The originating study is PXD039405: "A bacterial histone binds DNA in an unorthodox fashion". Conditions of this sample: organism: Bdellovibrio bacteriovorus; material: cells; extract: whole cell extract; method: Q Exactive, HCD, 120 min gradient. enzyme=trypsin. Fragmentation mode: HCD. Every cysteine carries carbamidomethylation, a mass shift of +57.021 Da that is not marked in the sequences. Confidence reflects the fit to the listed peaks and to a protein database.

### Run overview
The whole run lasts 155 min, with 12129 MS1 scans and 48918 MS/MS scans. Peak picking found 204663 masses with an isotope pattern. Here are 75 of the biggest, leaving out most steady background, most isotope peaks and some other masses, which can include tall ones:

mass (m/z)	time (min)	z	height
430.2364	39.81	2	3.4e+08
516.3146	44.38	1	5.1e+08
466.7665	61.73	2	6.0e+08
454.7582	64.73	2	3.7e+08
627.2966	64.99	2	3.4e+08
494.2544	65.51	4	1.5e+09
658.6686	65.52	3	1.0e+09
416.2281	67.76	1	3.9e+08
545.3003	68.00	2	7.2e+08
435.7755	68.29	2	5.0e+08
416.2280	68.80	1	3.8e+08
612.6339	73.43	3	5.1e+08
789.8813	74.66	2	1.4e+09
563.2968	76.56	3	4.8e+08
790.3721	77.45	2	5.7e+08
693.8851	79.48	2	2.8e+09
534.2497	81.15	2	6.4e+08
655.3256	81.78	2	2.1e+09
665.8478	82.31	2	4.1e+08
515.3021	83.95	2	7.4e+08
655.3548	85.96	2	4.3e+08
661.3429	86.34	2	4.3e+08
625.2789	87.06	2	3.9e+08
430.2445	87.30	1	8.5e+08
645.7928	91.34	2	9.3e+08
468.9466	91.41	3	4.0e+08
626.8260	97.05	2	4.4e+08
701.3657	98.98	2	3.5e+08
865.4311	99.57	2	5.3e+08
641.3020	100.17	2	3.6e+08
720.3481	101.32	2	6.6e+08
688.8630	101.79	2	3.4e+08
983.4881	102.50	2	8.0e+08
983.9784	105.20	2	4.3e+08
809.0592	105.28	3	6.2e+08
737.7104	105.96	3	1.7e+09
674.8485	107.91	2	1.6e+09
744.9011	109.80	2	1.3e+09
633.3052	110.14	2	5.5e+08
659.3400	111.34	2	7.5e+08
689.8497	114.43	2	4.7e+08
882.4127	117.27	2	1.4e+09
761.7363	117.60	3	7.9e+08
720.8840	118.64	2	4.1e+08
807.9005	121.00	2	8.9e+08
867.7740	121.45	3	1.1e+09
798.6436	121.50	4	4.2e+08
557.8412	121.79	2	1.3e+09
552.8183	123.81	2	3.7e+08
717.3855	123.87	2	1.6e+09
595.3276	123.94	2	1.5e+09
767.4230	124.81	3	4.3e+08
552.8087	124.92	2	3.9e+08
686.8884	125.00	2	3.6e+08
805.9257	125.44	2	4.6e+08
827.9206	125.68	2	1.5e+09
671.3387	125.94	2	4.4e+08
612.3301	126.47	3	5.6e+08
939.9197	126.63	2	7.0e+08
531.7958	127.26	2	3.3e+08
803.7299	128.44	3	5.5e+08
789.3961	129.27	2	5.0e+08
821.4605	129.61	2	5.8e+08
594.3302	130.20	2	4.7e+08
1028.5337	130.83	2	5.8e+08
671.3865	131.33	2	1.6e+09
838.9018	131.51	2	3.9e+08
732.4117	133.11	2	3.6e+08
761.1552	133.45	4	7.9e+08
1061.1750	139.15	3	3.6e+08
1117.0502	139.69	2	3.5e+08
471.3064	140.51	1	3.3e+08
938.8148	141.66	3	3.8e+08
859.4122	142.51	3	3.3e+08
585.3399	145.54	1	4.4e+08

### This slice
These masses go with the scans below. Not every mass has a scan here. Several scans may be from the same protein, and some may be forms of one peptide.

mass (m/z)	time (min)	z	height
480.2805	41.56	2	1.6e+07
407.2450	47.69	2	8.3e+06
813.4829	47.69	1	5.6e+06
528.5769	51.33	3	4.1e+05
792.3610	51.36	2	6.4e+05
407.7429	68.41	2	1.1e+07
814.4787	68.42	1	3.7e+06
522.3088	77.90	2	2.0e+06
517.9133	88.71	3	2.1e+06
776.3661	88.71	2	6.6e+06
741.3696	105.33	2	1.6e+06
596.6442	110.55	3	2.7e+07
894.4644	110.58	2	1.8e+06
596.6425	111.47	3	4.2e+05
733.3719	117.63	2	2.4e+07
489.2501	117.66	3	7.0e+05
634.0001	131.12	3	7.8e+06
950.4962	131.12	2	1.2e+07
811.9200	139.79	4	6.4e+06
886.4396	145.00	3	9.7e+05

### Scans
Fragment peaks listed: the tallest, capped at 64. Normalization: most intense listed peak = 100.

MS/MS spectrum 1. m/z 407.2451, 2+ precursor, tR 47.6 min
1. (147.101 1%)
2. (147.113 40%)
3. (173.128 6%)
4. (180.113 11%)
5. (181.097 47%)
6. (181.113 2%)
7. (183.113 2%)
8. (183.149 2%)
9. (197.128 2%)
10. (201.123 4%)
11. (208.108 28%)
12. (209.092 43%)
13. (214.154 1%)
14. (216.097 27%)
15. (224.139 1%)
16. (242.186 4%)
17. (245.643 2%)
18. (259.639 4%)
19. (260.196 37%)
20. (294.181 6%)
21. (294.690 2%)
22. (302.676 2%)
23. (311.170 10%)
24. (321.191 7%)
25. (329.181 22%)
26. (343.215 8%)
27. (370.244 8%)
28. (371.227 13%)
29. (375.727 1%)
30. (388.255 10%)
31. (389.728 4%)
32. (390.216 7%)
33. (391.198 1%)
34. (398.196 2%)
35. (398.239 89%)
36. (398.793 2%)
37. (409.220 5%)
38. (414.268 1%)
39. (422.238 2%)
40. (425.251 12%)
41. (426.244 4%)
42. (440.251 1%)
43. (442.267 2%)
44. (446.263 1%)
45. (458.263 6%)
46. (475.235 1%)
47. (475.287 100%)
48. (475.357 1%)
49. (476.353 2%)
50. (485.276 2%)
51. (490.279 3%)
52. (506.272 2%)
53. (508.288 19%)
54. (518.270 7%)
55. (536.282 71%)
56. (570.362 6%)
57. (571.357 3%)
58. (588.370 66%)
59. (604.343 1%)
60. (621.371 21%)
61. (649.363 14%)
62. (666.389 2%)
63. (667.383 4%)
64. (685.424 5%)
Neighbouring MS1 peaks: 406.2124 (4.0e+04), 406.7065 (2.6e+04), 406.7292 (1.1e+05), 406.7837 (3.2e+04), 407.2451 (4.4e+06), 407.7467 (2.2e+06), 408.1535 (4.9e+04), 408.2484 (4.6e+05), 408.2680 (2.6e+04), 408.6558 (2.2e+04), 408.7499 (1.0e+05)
Assignments: y1 +K (147.113); y2 +I (260.196); y3 +Q (388.255); y4 +S (475.287); y5 +L (588.370); y5^2+ (294.690); y6 +P (685.424); y6^2+ (343.215); y2-18 (242.186); y3-18 (370.244); y3-17 (371.227); y4-17 (458.263); y5-18 (570.362); b2-18 (208.108); b2-17 (209.092); b3-18 (321.191); b5-18 (536.282); b6-18 (649.363); prec-18^2+ (398.239); int. LS-28 (173.128); int. LS-18 (183.113); int. LS (201.123); int. SQ (216.097); int. LSQ-18 (311.170); int. LSQ (329.181); int. LSQI (442.267)
Rank 1: QPLSQIK
P(correct): 99%
Alternative assignments: -

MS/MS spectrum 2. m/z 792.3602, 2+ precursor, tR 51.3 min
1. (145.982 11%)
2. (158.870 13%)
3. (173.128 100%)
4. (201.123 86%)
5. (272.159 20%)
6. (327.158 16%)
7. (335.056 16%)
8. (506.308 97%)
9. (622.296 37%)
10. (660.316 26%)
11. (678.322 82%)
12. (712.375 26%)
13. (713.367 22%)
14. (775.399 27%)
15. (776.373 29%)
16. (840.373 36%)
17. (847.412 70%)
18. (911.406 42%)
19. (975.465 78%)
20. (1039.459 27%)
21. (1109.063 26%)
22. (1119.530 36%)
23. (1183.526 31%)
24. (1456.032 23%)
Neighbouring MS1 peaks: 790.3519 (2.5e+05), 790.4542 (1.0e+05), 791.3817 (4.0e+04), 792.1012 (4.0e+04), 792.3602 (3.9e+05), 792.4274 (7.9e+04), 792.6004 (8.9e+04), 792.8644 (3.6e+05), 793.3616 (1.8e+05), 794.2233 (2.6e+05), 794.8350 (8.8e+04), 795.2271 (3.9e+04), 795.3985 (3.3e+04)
Assignments: y6 (622.296); y8 +AM(+15.99) (840.373); y9 +A (911.406); y11 +GA (1039.459); y13 +GS (1183.526); b2 +TV (201.123); b3 +A (272.159); y8-64 (776.373); y9-64 (847.412); y11-64 (975.465); a2 (173.128)
Rank 1: TVAEGSGAAAM(+15.99)AAAM(+15.99)SR
P(correct): 90%
Alternative assignments: -

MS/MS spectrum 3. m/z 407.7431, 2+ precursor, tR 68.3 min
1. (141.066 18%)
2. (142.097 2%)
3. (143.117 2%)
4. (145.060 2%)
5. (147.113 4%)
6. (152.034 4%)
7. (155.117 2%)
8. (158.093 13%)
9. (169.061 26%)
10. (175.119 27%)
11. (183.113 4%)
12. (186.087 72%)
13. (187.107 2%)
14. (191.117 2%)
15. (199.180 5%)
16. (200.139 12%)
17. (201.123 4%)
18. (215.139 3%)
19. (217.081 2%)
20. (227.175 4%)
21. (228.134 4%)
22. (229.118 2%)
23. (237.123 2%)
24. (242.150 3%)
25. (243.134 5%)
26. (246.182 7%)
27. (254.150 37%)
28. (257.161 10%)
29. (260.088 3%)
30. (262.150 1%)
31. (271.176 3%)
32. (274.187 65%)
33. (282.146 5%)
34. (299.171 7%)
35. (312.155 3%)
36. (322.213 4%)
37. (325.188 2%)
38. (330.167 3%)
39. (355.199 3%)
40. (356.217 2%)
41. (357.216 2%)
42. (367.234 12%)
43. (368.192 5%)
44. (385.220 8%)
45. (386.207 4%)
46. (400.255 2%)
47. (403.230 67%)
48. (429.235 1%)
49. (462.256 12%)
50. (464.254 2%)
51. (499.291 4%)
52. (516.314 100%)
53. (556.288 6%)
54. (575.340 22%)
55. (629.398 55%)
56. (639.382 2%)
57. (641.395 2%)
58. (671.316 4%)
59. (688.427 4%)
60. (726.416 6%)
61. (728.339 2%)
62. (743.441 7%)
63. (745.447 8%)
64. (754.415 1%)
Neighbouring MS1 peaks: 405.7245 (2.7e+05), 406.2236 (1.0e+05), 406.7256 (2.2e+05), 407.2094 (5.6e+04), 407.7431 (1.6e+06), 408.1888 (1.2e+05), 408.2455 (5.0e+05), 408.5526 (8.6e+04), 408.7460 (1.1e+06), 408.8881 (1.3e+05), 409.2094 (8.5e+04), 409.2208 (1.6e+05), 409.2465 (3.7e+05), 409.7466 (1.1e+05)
Assignments: y1 +R (175.119); y2 +V (274.187); y3 +E (403.230); y4 +L (516.314); y5 +I (629.398); y6 +N (743.441); b2 +AN (186.087); b3 +I (299.171); y2-17 (257.161); y3-18 (385.220); y3-17 (386.207); y4-17 (499.291); y6-17 (726.416); b2-17 (169.061); b3-17 (282.146); a2 (158.093); a3 (271.176); int. IL-28 (199.180); int. NI-28 (200.139); int. EV-28 (201.123); int. LE-28 (215.139); int. IL (227.175); int. NI (228.134); int. EV (229.118); int. LE (243.134); int. ILE (356.217)
Rank 1: ANILEVR
P(correct): 99%
Alternative assignments: -

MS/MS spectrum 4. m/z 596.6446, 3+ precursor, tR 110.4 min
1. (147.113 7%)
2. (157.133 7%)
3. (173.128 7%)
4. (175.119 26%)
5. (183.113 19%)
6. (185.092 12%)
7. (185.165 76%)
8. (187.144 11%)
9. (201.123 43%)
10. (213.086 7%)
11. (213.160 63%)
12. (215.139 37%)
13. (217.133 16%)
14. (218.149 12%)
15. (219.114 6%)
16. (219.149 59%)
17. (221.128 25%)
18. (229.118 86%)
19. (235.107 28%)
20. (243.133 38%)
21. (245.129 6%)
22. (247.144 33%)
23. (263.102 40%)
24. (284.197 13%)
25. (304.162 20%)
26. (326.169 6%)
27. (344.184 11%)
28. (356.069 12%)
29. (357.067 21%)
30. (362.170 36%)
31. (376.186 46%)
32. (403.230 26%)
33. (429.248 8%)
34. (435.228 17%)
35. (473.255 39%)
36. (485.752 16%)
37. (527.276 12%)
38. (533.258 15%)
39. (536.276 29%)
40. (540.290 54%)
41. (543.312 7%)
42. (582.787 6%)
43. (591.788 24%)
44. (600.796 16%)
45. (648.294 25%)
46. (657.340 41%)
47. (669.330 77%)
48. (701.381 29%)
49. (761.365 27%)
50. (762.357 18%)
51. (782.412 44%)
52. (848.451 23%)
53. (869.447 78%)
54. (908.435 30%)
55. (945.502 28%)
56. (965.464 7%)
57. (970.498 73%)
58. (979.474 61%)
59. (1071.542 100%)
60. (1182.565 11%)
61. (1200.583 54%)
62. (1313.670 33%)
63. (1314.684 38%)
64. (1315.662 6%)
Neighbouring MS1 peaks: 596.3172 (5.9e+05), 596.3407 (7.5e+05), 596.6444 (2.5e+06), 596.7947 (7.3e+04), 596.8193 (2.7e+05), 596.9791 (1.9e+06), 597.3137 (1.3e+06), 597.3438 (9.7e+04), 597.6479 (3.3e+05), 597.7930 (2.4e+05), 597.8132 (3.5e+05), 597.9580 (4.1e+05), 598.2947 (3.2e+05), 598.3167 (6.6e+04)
Assignments: y1 +R (175.119); y2 +E (304.162); y3 +V (403.230); y4 +H (540.290); y5 +E (669.330); y6 +I (782.412); y7 +S (869.447); y7^2+ (435.228); y8 +T (970.498); y8^2+ (485.752); y9 +T (1071.542); y9^2+ (536.276); y10 +E (1200.583); y10^2+ (600.796); y11 +L (1313.670); y11^2+ (657.340); b2 +ID (229.118); b3 +F (376.186); y5-18^2+ (326.169); y9-18^2+ (527.276); y10-18 (1182.565); y10-18^2+ (591.788); a2 (201.123); int. VL-28 (185.165); int. VL (213.160); int. LE-28 (215.139); int. FV-28 (219.149); int. DF-28 (235.107); int. LE (243.133); int. FV (247.144); int. DF (263.102); int. LET (344.184); int. DFV (362.170); y11 13C (1314.684)
Rank 1: IDFVLETTSIEHVER
P(correct): 99%
Alternative assignments: -

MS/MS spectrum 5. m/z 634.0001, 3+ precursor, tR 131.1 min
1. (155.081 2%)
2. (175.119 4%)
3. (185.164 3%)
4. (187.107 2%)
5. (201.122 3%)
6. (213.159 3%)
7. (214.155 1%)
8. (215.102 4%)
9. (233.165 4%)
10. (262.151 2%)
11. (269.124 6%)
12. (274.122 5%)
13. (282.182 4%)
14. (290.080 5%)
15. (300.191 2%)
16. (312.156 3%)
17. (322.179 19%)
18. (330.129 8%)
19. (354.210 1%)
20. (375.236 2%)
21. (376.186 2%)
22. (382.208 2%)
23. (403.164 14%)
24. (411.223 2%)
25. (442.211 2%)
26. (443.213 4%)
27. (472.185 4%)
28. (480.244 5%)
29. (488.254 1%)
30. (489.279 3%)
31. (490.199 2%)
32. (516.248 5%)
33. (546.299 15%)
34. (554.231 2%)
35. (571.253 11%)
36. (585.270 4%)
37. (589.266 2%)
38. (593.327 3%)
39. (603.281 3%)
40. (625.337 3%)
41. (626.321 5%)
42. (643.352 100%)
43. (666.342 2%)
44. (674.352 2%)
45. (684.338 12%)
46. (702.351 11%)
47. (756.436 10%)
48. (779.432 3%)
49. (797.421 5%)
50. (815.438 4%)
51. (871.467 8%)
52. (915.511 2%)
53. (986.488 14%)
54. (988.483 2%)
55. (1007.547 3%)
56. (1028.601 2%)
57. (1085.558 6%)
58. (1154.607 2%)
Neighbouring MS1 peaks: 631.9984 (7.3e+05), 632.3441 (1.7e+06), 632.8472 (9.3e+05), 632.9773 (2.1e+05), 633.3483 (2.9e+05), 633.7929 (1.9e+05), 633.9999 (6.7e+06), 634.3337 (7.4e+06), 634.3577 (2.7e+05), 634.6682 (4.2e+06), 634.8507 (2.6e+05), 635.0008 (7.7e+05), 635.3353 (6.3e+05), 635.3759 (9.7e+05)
Assignments: y1 +R (175.119); y2 +S (262.151); y3 +L (375.236); y4 +N (489.279); y5 +G (546.299); y6 +P (643.352); y6^2+ (322.179); y7 +L (756.436); y8 +D (871.467); y9 +D (986.488); y10 +V (1085.558); b2 +LC (274.122); b3 +E (403.164); b4 +L (516.248); b5 +S (603.281); b6 +V (702.351); b7 +I (815.438); y6-18 (625.337); y6-17 (626.321); b5-18 (585.270); b6-18 (684.338); b7-18 (797.421); a4 (488.254); a6 (674.352); int. PG (155.081); int. VI-28 (185.164); int. SV (187.107); int. LS (201.122); int. VI (213.159); int. VD (215.102); int. PGN (269.124); int. LSV-18 (282.182); int. CE (290.080); int. LSV (300.191); int. VDD (330.129); int. LPGN (382.208); int. IVDD (443.213); int. CELS (490.199)
Rank 1: LCELSVIVDDLPGNLSR
P(correct): 99%
Alternative assignments: -
Likely interfering peptide: IFDIINELYK, 2+, precursor 634.35. Ions: b3 (376.186); y5 (666.342); y6 (779.432); y8 (1007.547); y9 (1154.607)

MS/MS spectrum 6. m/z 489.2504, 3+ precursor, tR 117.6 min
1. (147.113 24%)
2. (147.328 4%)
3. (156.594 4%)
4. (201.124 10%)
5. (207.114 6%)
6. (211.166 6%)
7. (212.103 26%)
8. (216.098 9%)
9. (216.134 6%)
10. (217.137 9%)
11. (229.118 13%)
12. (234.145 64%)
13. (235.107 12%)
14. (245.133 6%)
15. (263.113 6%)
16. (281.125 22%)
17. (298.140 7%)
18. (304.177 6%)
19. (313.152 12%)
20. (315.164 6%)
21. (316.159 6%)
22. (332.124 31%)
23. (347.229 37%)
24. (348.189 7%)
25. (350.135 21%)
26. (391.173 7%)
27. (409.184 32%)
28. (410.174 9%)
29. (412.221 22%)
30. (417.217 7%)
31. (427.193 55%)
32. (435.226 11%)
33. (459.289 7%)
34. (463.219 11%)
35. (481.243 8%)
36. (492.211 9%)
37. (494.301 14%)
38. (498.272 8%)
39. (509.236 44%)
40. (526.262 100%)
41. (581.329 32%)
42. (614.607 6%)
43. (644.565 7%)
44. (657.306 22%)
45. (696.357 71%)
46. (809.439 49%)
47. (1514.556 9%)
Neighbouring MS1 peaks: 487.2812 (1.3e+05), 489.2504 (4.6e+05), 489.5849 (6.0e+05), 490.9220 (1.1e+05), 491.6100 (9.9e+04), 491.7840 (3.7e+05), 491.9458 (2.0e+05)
Assignments: y1 +K (147.113); y2 +S (234.145); y3 +I (347.229); y4 +F (494.301); y5 +S (581.329); y6 +D (696.357); y7 +L (809.439); b2 +NP (212.103); b4 +SQ (427.193); b5 +V (526.262); b6 +M (657.306); y2-18 (216.134); b3-18 (281.125); b4-18 (409.184); b5-17 (509.236); int. IS (201.124); int. SF-28 (207.114); int. SQ (216.098); int. ML-28 (217.137); int. LD (229.118); int. SF (235.107); int. ML (245.133); int. PSQ (313.152); int. SQV (315.164); int. DSF-18 (332.124); int. SFI (348.189); int. DSF (350.135); int. PSQV (412.221); int. SFIS (435.226); int. LDSF (463.219)
Rank 1: NPSQVMLDSFISK
P(correct): 99%
Alternative assignments: -

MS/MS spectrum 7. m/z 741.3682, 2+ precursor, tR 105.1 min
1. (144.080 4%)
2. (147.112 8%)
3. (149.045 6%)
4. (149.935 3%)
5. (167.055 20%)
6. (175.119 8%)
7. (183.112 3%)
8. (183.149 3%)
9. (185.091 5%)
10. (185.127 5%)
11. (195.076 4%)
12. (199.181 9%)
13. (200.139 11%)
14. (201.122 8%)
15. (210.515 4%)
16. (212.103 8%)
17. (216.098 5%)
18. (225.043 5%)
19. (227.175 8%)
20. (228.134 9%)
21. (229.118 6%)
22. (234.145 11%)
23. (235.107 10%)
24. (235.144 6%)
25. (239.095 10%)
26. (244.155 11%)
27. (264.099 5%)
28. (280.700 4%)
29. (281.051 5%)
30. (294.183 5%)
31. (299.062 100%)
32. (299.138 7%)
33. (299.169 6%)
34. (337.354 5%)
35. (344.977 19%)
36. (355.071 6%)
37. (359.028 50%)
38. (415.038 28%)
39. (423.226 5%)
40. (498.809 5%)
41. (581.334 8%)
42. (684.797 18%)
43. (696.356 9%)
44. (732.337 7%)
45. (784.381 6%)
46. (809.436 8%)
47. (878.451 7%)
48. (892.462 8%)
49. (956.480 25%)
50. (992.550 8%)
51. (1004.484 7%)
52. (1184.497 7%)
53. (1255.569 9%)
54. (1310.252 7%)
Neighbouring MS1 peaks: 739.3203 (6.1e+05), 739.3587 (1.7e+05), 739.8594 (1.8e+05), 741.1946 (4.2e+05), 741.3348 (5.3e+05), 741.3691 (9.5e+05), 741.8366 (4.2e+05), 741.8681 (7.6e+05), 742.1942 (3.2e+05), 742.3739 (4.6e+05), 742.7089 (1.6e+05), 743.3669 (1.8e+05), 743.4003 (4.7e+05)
Against scan 6, the neutral mass is about 15.99 Da heavier. Shared peaks include that scan's b2, y1, y2, y5, y6 and y7.
Assignments: y1 +K (147.112); y2 +S (234.145); y5 +SFI (581.334); y6 +D (696.356); y7 +L (809.436); y8 +M(+15.99) (956.480); b2 +NP (212.103); b3 +S (299.138); b2-17 (195.076)
Rank 1: NPSQVM(+15.99)LDSFISK
P(correct): 99%
Alternative assignments: -

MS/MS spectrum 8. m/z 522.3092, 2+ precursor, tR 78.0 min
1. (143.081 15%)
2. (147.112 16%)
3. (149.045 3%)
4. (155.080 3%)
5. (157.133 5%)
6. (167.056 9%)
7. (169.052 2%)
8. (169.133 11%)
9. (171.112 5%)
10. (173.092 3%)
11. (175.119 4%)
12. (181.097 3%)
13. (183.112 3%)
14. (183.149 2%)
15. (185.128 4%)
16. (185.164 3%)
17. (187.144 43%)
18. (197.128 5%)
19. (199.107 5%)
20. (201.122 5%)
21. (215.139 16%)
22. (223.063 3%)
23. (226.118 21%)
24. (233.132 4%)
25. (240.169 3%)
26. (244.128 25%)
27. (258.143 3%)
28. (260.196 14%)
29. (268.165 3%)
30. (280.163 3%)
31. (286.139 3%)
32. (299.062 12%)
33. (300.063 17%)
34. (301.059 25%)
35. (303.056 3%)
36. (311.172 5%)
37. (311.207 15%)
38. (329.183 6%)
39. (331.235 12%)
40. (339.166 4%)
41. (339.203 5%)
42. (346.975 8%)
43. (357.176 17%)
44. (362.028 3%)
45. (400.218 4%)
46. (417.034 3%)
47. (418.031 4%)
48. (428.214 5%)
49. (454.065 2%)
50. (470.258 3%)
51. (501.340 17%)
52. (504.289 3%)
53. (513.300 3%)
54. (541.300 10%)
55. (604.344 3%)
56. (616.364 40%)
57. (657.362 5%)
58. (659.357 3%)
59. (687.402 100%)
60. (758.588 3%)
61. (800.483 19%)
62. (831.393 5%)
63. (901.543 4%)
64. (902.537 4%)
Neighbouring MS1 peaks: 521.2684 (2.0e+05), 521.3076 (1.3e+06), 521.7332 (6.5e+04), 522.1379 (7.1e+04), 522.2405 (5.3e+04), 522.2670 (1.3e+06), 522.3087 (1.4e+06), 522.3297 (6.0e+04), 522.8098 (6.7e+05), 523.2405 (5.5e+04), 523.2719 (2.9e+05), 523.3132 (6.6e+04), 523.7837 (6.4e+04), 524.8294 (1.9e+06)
Assignments: y1 +K (147.112); y2 +I (260.196); y3 +A (331.235); y5 +GI (501.340); y6 +D (616.364); y7 +A (687.402); y8 +I (800.483); b2 +AA (143.081); b3 +T (244.128); b3-18 (226.118); b4-18 (339.203); prec-18^2+ (513.300); int. AT-18 (155.080); int. IA-28 (157.133); int. GI (171.112); int. AT (173.092); int. IA (185.128); int. TI-28 (187.144); int. TI-18 (197.128); int. TI (215.139); int. DGI (286.139); int. IADG (357.176)
Rank 1: AATIADGIAIK
P(correct): 99%
Alternative assignments: -

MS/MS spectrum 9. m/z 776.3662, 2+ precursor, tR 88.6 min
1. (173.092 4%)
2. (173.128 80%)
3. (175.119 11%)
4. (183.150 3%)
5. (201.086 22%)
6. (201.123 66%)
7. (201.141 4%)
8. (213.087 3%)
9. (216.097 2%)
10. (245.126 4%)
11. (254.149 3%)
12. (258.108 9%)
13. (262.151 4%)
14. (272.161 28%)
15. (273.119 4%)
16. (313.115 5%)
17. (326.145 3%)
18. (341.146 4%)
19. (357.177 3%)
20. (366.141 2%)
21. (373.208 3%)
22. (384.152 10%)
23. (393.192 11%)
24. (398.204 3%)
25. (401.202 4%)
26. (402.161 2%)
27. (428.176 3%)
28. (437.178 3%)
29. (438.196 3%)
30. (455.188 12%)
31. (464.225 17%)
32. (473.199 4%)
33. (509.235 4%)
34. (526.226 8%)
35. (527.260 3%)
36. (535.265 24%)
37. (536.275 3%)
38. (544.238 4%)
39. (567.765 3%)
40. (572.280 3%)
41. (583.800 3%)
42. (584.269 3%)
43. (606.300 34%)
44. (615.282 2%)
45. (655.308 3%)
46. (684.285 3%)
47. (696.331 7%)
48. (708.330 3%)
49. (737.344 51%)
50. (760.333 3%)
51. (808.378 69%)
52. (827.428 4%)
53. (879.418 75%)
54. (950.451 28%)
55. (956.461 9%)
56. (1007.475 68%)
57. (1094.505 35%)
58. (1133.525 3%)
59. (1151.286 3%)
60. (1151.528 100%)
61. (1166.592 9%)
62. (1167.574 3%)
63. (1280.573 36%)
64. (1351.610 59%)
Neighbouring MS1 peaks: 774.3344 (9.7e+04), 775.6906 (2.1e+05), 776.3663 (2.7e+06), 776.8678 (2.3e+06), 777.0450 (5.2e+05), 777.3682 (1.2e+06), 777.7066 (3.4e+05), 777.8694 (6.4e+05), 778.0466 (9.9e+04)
Against scan 2, the neutral mass is about 31.99 Da lighter. The peaks in common include scan 2's b2 and b3. Shifted by that mass: scan 2's y8 to 808.378, y9 to 879.418, y11 to 1007.475, y13 to 1151.528.
Assignments: y1 +R (175.119); y2 +S (262.151); y3 +M (393.192); y4 +A (464.225); y5 +A (535.265); y6 +A (606.300); y7 +M (737.344); y8 +A (808.378); y9 +A (879.418); y10 +A (950.451); y11 +G (1007.475); y12 +S (1094.505); y13 +G (1151.528); y14 +E (1280.573); y15 +A (1351.610); b2 +TV (201.123); b3 +A (272.161); b4 +E (401.202); y2-17 (245.126); y13-18 (1133.525); b3-18 (254.149); b7-18 (584.269); b8-18 (655.308); a2 (173.128); a4 (373.208); int. AE-28 (173.092); int. AE (201.086); int. SGA (216.097); int. AEG (258.108); int. GSGA (273.119); int. VAEG (357.177)
Rank 1: TVAEGSGAAAMAAAMSR
P(correct): 99%
Alternative assignments: -

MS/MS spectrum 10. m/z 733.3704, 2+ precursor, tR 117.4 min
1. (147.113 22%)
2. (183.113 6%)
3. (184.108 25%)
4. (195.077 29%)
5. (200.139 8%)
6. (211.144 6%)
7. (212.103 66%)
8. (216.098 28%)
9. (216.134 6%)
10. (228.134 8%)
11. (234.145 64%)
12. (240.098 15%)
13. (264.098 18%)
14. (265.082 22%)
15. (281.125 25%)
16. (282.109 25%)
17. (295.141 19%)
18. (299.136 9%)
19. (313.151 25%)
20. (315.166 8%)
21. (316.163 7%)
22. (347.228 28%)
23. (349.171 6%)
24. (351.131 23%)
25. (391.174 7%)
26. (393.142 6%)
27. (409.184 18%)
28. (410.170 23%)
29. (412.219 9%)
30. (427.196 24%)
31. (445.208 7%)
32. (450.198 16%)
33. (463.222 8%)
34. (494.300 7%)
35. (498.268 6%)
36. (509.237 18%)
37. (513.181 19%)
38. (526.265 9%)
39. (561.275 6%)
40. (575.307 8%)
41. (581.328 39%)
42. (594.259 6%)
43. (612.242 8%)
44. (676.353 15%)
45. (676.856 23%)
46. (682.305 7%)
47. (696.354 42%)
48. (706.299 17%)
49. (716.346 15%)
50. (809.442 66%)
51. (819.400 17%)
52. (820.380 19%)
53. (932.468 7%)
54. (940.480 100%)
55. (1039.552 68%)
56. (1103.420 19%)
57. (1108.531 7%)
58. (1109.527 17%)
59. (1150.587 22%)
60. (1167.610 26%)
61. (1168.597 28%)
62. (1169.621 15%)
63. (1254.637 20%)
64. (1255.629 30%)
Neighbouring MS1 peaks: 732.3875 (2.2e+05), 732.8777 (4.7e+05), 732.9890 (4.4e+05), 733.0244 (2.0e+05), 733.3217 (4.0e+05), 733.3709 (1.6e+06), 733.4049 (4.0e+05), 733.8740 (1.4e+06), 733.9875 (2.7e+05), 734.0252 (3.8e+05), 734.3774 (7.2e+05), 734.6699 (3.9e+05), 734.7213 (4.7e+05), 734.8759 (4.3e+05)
The same neutral mass as scan 6, in a different charge state and at about the same time. Recurring here: that scan's b5, y1, y2, y3, y4, y5, y6 and y7.
Assignments: y1 +K (147.113); y2 +S (234.145); y3 +I (347.228); y4 +F (494.300); y5 +S (581.328); y6 +D (696.354); y7 +L (809.442); y8 +M (940.480); y9 +V (1039.552); y10 +Q (1167.610); y11 +S (1254.637); y12^2+ +P (676.353); b2 +NP (212.103); b3 +S (299.136); b4 +Q (427.196); b5 +V (526.265); y2-18 (216.134); y10-17 (1150.587); y10-18^2+ (575.307); b2-17 (195.077); b3-18 (281.125); b3-17 (282.109); b4-18 (409.184); b4-17 (410.170); b5-17 (509.237); a2 (184.108); a5 (498.268); int. QV-28 (200.139); int. SQ (216.098); int. QV (228.134); int. PSQ-18 (295.141); int. PSQ (313.151); int. SQV (315.166); int. PSQV (412.219); int. LDSF (463.222); y12^2+ 13C (676.856)
Rank 1: NPSQVMLDSFISK
P(correct): 99%
Alternative assignments: -

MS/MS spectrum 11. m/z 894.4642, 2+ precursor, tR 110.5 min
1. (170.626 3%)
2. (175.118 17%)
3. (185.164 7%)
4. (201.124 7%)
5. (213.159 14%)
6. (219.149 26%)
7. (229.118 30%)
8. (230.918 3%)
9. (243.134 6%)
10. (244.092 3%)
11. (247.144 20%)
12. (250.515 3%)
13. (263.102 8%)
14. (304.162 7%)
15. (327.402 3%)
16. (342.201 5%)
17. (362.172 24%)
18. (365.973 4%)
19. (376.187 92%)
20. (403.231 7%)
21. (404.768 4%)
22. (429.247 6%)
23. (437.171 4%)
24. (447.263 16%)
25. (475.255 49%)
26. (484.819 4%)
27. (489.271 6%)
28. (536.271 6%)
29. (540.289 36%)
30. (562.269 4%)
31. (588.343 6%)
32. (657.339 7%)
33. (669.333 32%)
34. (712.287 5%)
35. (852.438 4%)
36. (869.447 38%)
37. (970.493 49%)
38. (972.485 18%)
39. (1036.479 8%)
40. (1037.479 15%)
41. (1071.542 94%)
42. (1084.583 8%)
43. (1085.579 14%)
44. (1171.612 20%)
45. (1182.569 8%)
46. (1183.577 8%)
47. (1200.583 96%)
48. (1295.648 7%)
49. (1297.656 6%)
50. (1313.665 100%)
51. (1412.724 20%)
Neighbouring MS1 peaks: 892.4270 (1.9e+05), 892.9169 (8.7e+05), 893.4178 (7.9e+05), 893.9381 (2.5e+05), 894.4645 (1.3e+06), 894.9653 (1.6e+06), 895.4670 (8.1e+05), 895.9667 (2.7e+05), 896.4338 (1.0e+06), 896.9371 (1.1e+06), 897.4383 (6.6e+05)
The same neutral mass as scan 4, in a different charge state and at about the same time. Recurring here: that scan's y5, y7, y8, y9, y9^2+, y10, y11 and y11^2+.
Assignments: y1 +R (175.118); y2 +E (304.162); y3 +V (403.231); y4 +H (540.289); y5 +E (669.333); y7 +SI (869.447); y8 +T (970.493); y9 +T (1071.542); y9^2+ (536.271); y10 +E (1200.583); y11 +L (1313.665); y11^2+ (657.339); y12 +V (1412.724); b2 +ID (229.118); b3 +F (376.187); b4 +V (475.255); b5 +L (588.343); y10-18 (1182.569); y11-18 (1295.648); a2 (201.124); a4 (447.263); int. VL-28 (185.164); int. VL (213.159); int. FV-28 (219.149); int. LE (243.134); int. FV (247.144); int. DF (263.102); int. VLE (342.201); int. DFV (362.172); int. FVLE (489.271); y10-18 13C (1183.577)
Rank 1: IDFVLETTSIEHVER
P(correct): 99%
Alternative assignments: -

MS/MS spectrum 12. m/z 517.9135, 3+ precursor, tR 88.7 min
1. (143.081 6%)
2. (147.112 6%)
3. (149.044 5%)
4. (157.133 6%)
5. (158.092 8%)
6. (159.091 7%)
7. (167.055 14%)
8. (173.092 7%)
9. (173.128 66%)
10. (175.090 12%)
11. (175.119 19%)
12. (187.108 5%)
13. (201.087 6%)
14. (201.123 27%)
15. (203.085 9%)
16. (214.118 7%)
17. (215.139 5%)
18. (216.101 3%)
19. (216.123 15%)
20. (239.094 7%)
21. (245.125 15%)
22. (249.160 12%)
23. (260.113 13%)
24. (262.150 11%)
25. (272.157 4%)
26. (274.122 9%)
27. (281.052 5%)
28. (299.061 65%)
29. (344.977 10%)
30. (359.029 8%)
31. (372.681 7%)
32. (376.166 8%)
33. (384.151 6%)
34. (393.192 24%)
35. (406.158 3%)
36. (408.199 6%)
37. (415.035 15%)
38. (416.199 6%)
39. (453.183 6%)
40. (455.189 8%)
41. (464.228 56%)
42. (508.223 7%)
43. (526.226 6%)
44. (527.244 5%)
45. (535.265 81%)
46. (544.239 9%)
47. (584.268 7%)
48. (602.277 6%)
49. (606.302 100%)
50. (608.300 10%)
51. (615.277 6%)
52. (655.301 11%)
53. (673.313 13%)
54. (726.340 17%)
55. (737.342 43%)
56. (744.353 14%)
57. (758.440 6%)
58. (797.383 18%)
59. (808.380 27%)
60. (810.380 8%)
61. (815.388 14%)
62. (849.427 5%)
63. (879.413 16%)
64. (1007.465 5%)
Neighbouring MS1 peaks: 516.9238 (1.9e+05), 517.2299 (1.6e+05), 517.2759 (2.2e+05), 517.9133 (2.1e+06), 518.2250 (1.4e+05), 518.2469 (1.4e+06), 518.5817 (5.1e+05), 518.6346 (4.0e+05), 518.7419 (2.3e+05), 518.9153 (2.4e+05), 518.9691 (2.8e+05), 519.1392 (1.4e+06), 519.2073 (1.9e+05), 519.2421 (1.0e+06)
Same neutral mass as scan 9, at another charge and at about the same time. Recurring here: scan 9's y2, y3, y4, y5, y6, y7, y8 and y9.
Assignments: y1 +R (175.119); y2 +S (262.150); y3 +M (393.192); y4 +A (464.228); y5 +A (535.265); y6 +A (606.302); y7 +M (737.342); y8 +A (808.380); y9 +A (879.413); b2 +TV (201.123); b3 +A (272.157); b7 (602.277); b8 +A (673.313); b9 +A (744.353); b10 +A (815.388); y1-17 (158.092); y2-17 (245.125); y3-17 (376.166); b6-18 (527.244); b7-18 (584.268); b8-18 (655.301); b9-18 (726.340); b10-18 (797.383); a2 (173.128); int. AA (143.081); int. AE-28 (173.092); int. AM-28 (175.090); int. AE (201.087); int. AM (203.085); int. AAA (214.118); int. AAM (274.122)
Rank 1: TVAEGSGAAAMAAAMSR
P(correct): 99%
Alternative assignments: -

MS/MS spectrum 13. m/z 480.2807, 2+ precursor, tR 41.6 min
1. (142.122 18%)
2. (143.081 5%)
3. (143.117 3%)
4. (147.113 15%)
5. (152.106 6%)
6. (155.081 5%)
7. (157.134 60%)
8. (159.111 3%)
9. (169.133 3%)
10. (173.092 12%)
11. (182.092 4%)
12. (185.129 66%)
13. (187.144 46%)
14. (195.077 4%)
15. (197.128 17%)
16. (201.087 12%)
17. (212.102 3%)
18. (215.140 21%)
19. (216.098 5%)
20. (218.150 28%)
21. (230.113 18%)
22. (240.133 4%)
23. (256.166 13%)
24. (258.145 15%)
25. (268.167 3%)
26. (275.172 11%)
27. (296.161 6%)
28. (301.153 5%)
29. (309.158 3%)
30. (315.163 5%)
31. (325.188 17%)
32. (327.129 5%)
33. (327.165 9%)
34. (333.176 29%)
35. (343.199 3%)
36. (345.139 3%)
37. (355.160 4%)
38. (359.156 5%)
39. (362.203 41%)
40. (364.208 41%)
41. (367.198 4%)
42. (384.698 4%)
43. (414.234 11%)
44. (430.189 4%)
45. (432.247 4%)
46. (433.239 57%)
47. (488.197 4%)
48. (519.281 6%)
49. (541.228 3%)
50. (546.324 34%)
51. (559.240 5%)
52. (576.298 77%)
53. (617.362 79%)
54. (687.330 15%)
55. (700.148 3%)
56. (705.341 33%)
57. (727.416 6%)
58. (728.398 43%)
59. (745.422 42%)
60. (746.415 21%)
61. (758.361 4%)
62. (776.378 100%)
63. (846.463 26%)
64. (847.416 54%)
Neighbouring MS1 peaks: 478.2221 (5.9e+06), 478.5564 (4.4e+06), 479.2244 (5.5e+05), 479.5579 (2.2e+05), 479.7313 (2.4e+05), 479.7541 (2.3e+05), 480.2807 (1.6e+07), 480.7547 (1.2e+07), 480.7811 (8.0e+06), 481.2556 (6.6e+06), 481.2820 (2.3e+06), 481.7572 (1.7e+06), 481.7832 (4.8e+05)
Assignments: y1 +K (147.113); y2 +Q (275.172); y3 +S (362.203); y4 +A (433.239); y5 +I (546.324); y6 +A (617.362); y7 +Q (745.422); y8 +T (846.463); b2 +LT (215.140); b3 +Q (343.199); b4 +A (414.234); y2-17 (258.145); y7-18 (727.416); y7-17 (728.398); y7-18^2+ (364.208); b2-18 (197.128); b3-18 (325.188); a2 (187.144); int. TQ-18 (212.102); int. SQ (216.098); int. TQ (230.113); int. TQA (301.153)
Rank 1: LTQAIASQK
P(correct): 99%
Alternative assignments: -
Likely interfering peptide: LAAEGSVDAK, 2+, precursor 480.76. Ions: b2 (185.129); y2 (218.150); b3 (256.166); y3 (333.176); y4 (432.247); y5 (519.281); y6 (576.298); y7 (705.341); y8 (776.378); y9 (847.416)

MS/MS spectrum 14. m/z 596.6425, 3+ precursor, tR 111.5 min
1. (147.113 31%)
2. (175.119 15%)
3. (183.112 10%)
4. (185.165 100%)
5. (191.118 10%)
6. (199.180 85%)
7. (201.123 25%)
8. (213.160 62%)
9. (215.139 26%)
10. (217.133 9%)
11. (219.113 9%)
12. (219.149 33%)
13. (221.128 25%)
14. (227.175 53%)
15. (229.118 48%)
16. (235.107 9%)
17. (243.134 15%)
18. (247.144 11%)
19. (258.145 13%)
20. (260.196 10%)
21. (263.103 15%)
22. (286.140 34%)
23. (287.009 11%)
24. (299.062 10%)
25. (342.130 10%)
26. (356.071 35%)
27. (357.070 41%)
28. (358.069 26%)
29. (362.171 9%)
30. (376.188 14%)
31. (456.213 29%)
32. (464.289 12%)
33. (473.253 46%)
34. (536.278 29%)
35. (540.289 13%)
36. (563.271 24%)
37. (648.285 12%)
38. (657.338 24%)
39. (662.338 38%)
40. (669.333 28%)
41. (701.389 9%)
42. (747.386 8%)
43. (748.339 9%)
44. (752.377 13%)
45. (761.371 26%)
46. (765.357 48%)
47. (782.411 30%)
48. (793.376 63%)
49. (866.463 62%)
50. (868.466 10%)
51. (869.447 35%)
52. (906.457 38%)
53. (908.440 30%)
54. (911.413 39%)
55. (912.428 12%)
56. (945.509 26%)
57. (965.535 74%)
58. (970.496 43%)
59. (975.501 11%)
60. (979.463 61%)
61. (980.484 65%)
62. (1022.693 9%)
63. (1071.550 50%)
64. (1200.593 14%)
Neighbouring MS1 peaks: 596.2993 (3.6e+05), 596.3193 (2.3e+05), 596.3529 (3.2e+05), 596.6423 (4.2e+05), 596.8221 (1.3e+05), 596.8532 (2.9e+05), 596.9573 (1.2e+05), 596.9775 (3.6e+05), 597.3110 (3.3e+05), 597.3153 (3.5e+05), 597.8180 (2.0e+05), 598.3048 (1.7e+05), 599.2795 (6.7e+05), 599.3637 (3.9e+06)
The same precursor as scan 4. Recurring here: that scan's y5, y6, y7, y8, y9, y9^2+, y10 and y11^2+.
Assignments: y1 +R (175.119); y4 +HVE (540.289); y5 +E (669.333); y6 +I (782.411); y7 +S (869.447); y8 +T (970.496); y9 +T (1071.550); y9^2+ (536.278); y10 +E (1200.593); y11^2+ +L (657.338); b2 +ID (229.118); b3 +F (376.188); a2 (201.123)
Rank 1: IDFVLETTSIEHVER
P(correct): 99%
Alternative assignments: -

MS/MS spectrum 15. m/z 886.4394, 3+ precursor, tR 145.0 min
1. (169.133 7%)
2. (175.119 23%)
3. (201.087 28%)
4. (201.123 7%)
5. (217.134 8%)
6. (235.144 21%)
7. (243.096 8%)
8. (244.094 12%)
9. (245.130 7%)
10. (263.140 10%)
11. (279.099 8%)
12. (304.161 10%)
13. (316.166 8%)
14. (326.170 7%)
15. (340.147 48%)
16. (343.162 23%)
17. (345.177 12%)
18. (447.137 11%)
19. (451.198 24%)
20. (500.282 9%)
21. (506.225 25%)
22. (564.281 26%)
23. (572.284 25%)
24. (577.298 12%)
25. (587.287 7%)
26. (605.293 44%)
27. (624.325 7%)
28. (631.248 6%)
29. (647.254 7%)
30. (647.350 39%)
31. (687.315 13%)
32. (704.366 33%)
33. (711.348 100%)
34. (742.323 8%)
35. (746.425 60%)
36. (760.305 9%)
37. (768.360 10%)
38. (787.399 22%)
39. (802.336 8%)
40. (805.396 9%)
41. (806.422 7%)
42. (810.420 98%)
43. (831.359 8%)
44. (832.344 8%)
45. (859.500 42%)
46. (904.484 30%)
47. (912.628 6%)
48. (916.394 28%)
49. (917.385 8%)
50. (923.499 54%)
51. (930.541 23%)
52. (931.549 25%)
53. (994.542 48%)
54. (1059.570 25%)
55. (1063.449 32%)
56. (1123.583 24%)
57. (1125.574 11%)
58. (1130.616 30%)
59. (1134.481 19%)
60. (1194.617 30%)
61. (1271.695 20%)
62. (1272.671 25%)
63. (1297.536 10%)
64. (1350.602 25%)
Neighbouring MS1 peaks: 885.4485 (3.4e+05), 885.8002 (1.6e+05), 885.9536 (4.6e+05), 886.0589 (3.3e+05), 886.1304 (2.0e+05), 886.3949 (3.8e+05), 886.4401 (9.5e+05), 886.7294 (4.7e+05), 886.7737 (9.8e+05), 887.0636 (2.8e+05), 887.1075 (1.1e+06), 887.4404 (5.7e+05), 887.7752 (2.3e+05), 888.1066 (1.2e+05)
Assignments: y1 +R (175.119); y2 +E (304.161); y3 +M(+15.99) (451.198); y4 +L (564.281); y5 +F (711.348); y6 +V (810.420); y7 +I (923.499); y8 +A (994.542); y9 +E (1123.583); y10 +A (1194.617); b2 +YV (263.140); b4 +DQ (506.225); b5 +V (605.293); b6 +V (704.366); b8 +TV (904.484); b12 (1350.602); y4-64 (500.282); y5-64 (647.350); y6-64 (746.425); y7-64 (859.500); y8-64 (930.541); y10-64 (1130.616); b2-18 (245.130); b5-18 (587.287); b7-18 (787.399); a2 (235.144); a5 (577.298); int. AE (201.087); int. VT (201.123); int. DQ (244.094); int. VDQ (343.162); int. SDDE (447.137); y8-64 13C (931.549)
Rank 1: YVDQVVTVSDDEIAEAIVFLM(+15.99)ER
P(correct): 99%
Alternative assignments: -
Likely interfering peptide: YDYGVGLFPFAEYAFNDDYSFR, 3+, precursor 886.06. Ions: b2 (279.099); y4 (572.284); y5 (687.315); b7 (768.360); y6 (802.336); y8 (1063.449); y9 (1134.481)

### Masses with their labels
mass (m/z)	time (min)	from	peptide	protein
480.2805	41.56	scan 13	LTQAIASQK	ilvA
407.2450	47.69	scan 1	QPLSQIK	ilvA
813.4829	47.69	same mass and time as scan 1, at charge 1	QPLSQIK	ilvA
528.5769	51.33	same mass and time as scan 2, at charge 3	TVAEGSGAAAM(+15.99)AAAM(+15.99)SR	ilvA
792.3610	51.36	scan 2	TVAEGSGAAAM(+15.99)AAAM(+15.99)SR	ilvA
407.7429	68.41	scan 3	ANILEVR	ilvA
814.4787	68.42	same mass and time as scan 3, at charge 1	ANILEVR	ilvA
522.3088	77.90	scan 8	AATIADGIAIK	ilvA
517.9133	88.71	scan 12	TVAEGSGAAAMAAAMSR	ilvA
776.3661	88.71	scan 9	TVAEGSGAAAMAAAMSR	ilvA
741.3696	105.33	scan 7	NPSQVM(+15.99)LDSFISK	ilvA
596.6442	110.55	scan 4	IDFVLETTSIEHVER	ilvA
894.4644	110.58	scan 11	IDFVLETTSIEHVER	ilvA
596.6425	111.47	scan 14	IDFVLETTSIEHVER	ilvA
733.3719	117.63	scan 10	NPSQVMLDSFISK	ilvA
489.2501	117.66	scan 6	NPSQVMLDSFISK	ilvA
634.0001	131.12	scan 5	LCELSVIVDDLPGNLSR	ilvA
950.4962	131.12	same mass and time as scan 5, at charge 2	LCELSVIVDDLPGNLSR	ilvA
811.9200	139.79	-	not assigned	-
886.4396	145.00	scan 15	YVDQVVTVSDDEIAEAIVFLM(+15.99)ER	ilvA

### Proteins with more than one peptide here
- Scans 1, 2, 3, 4, 5, 6, 7, 8, 9, 10, 11, 12, 13, 14 and 15: 9 peptides of Threonine ammonia-lyase (ilvA, Q6MP14). These scans cover residues 217-223, 225-271, 274-290, 326-358 and 373-387 of its 403 residues.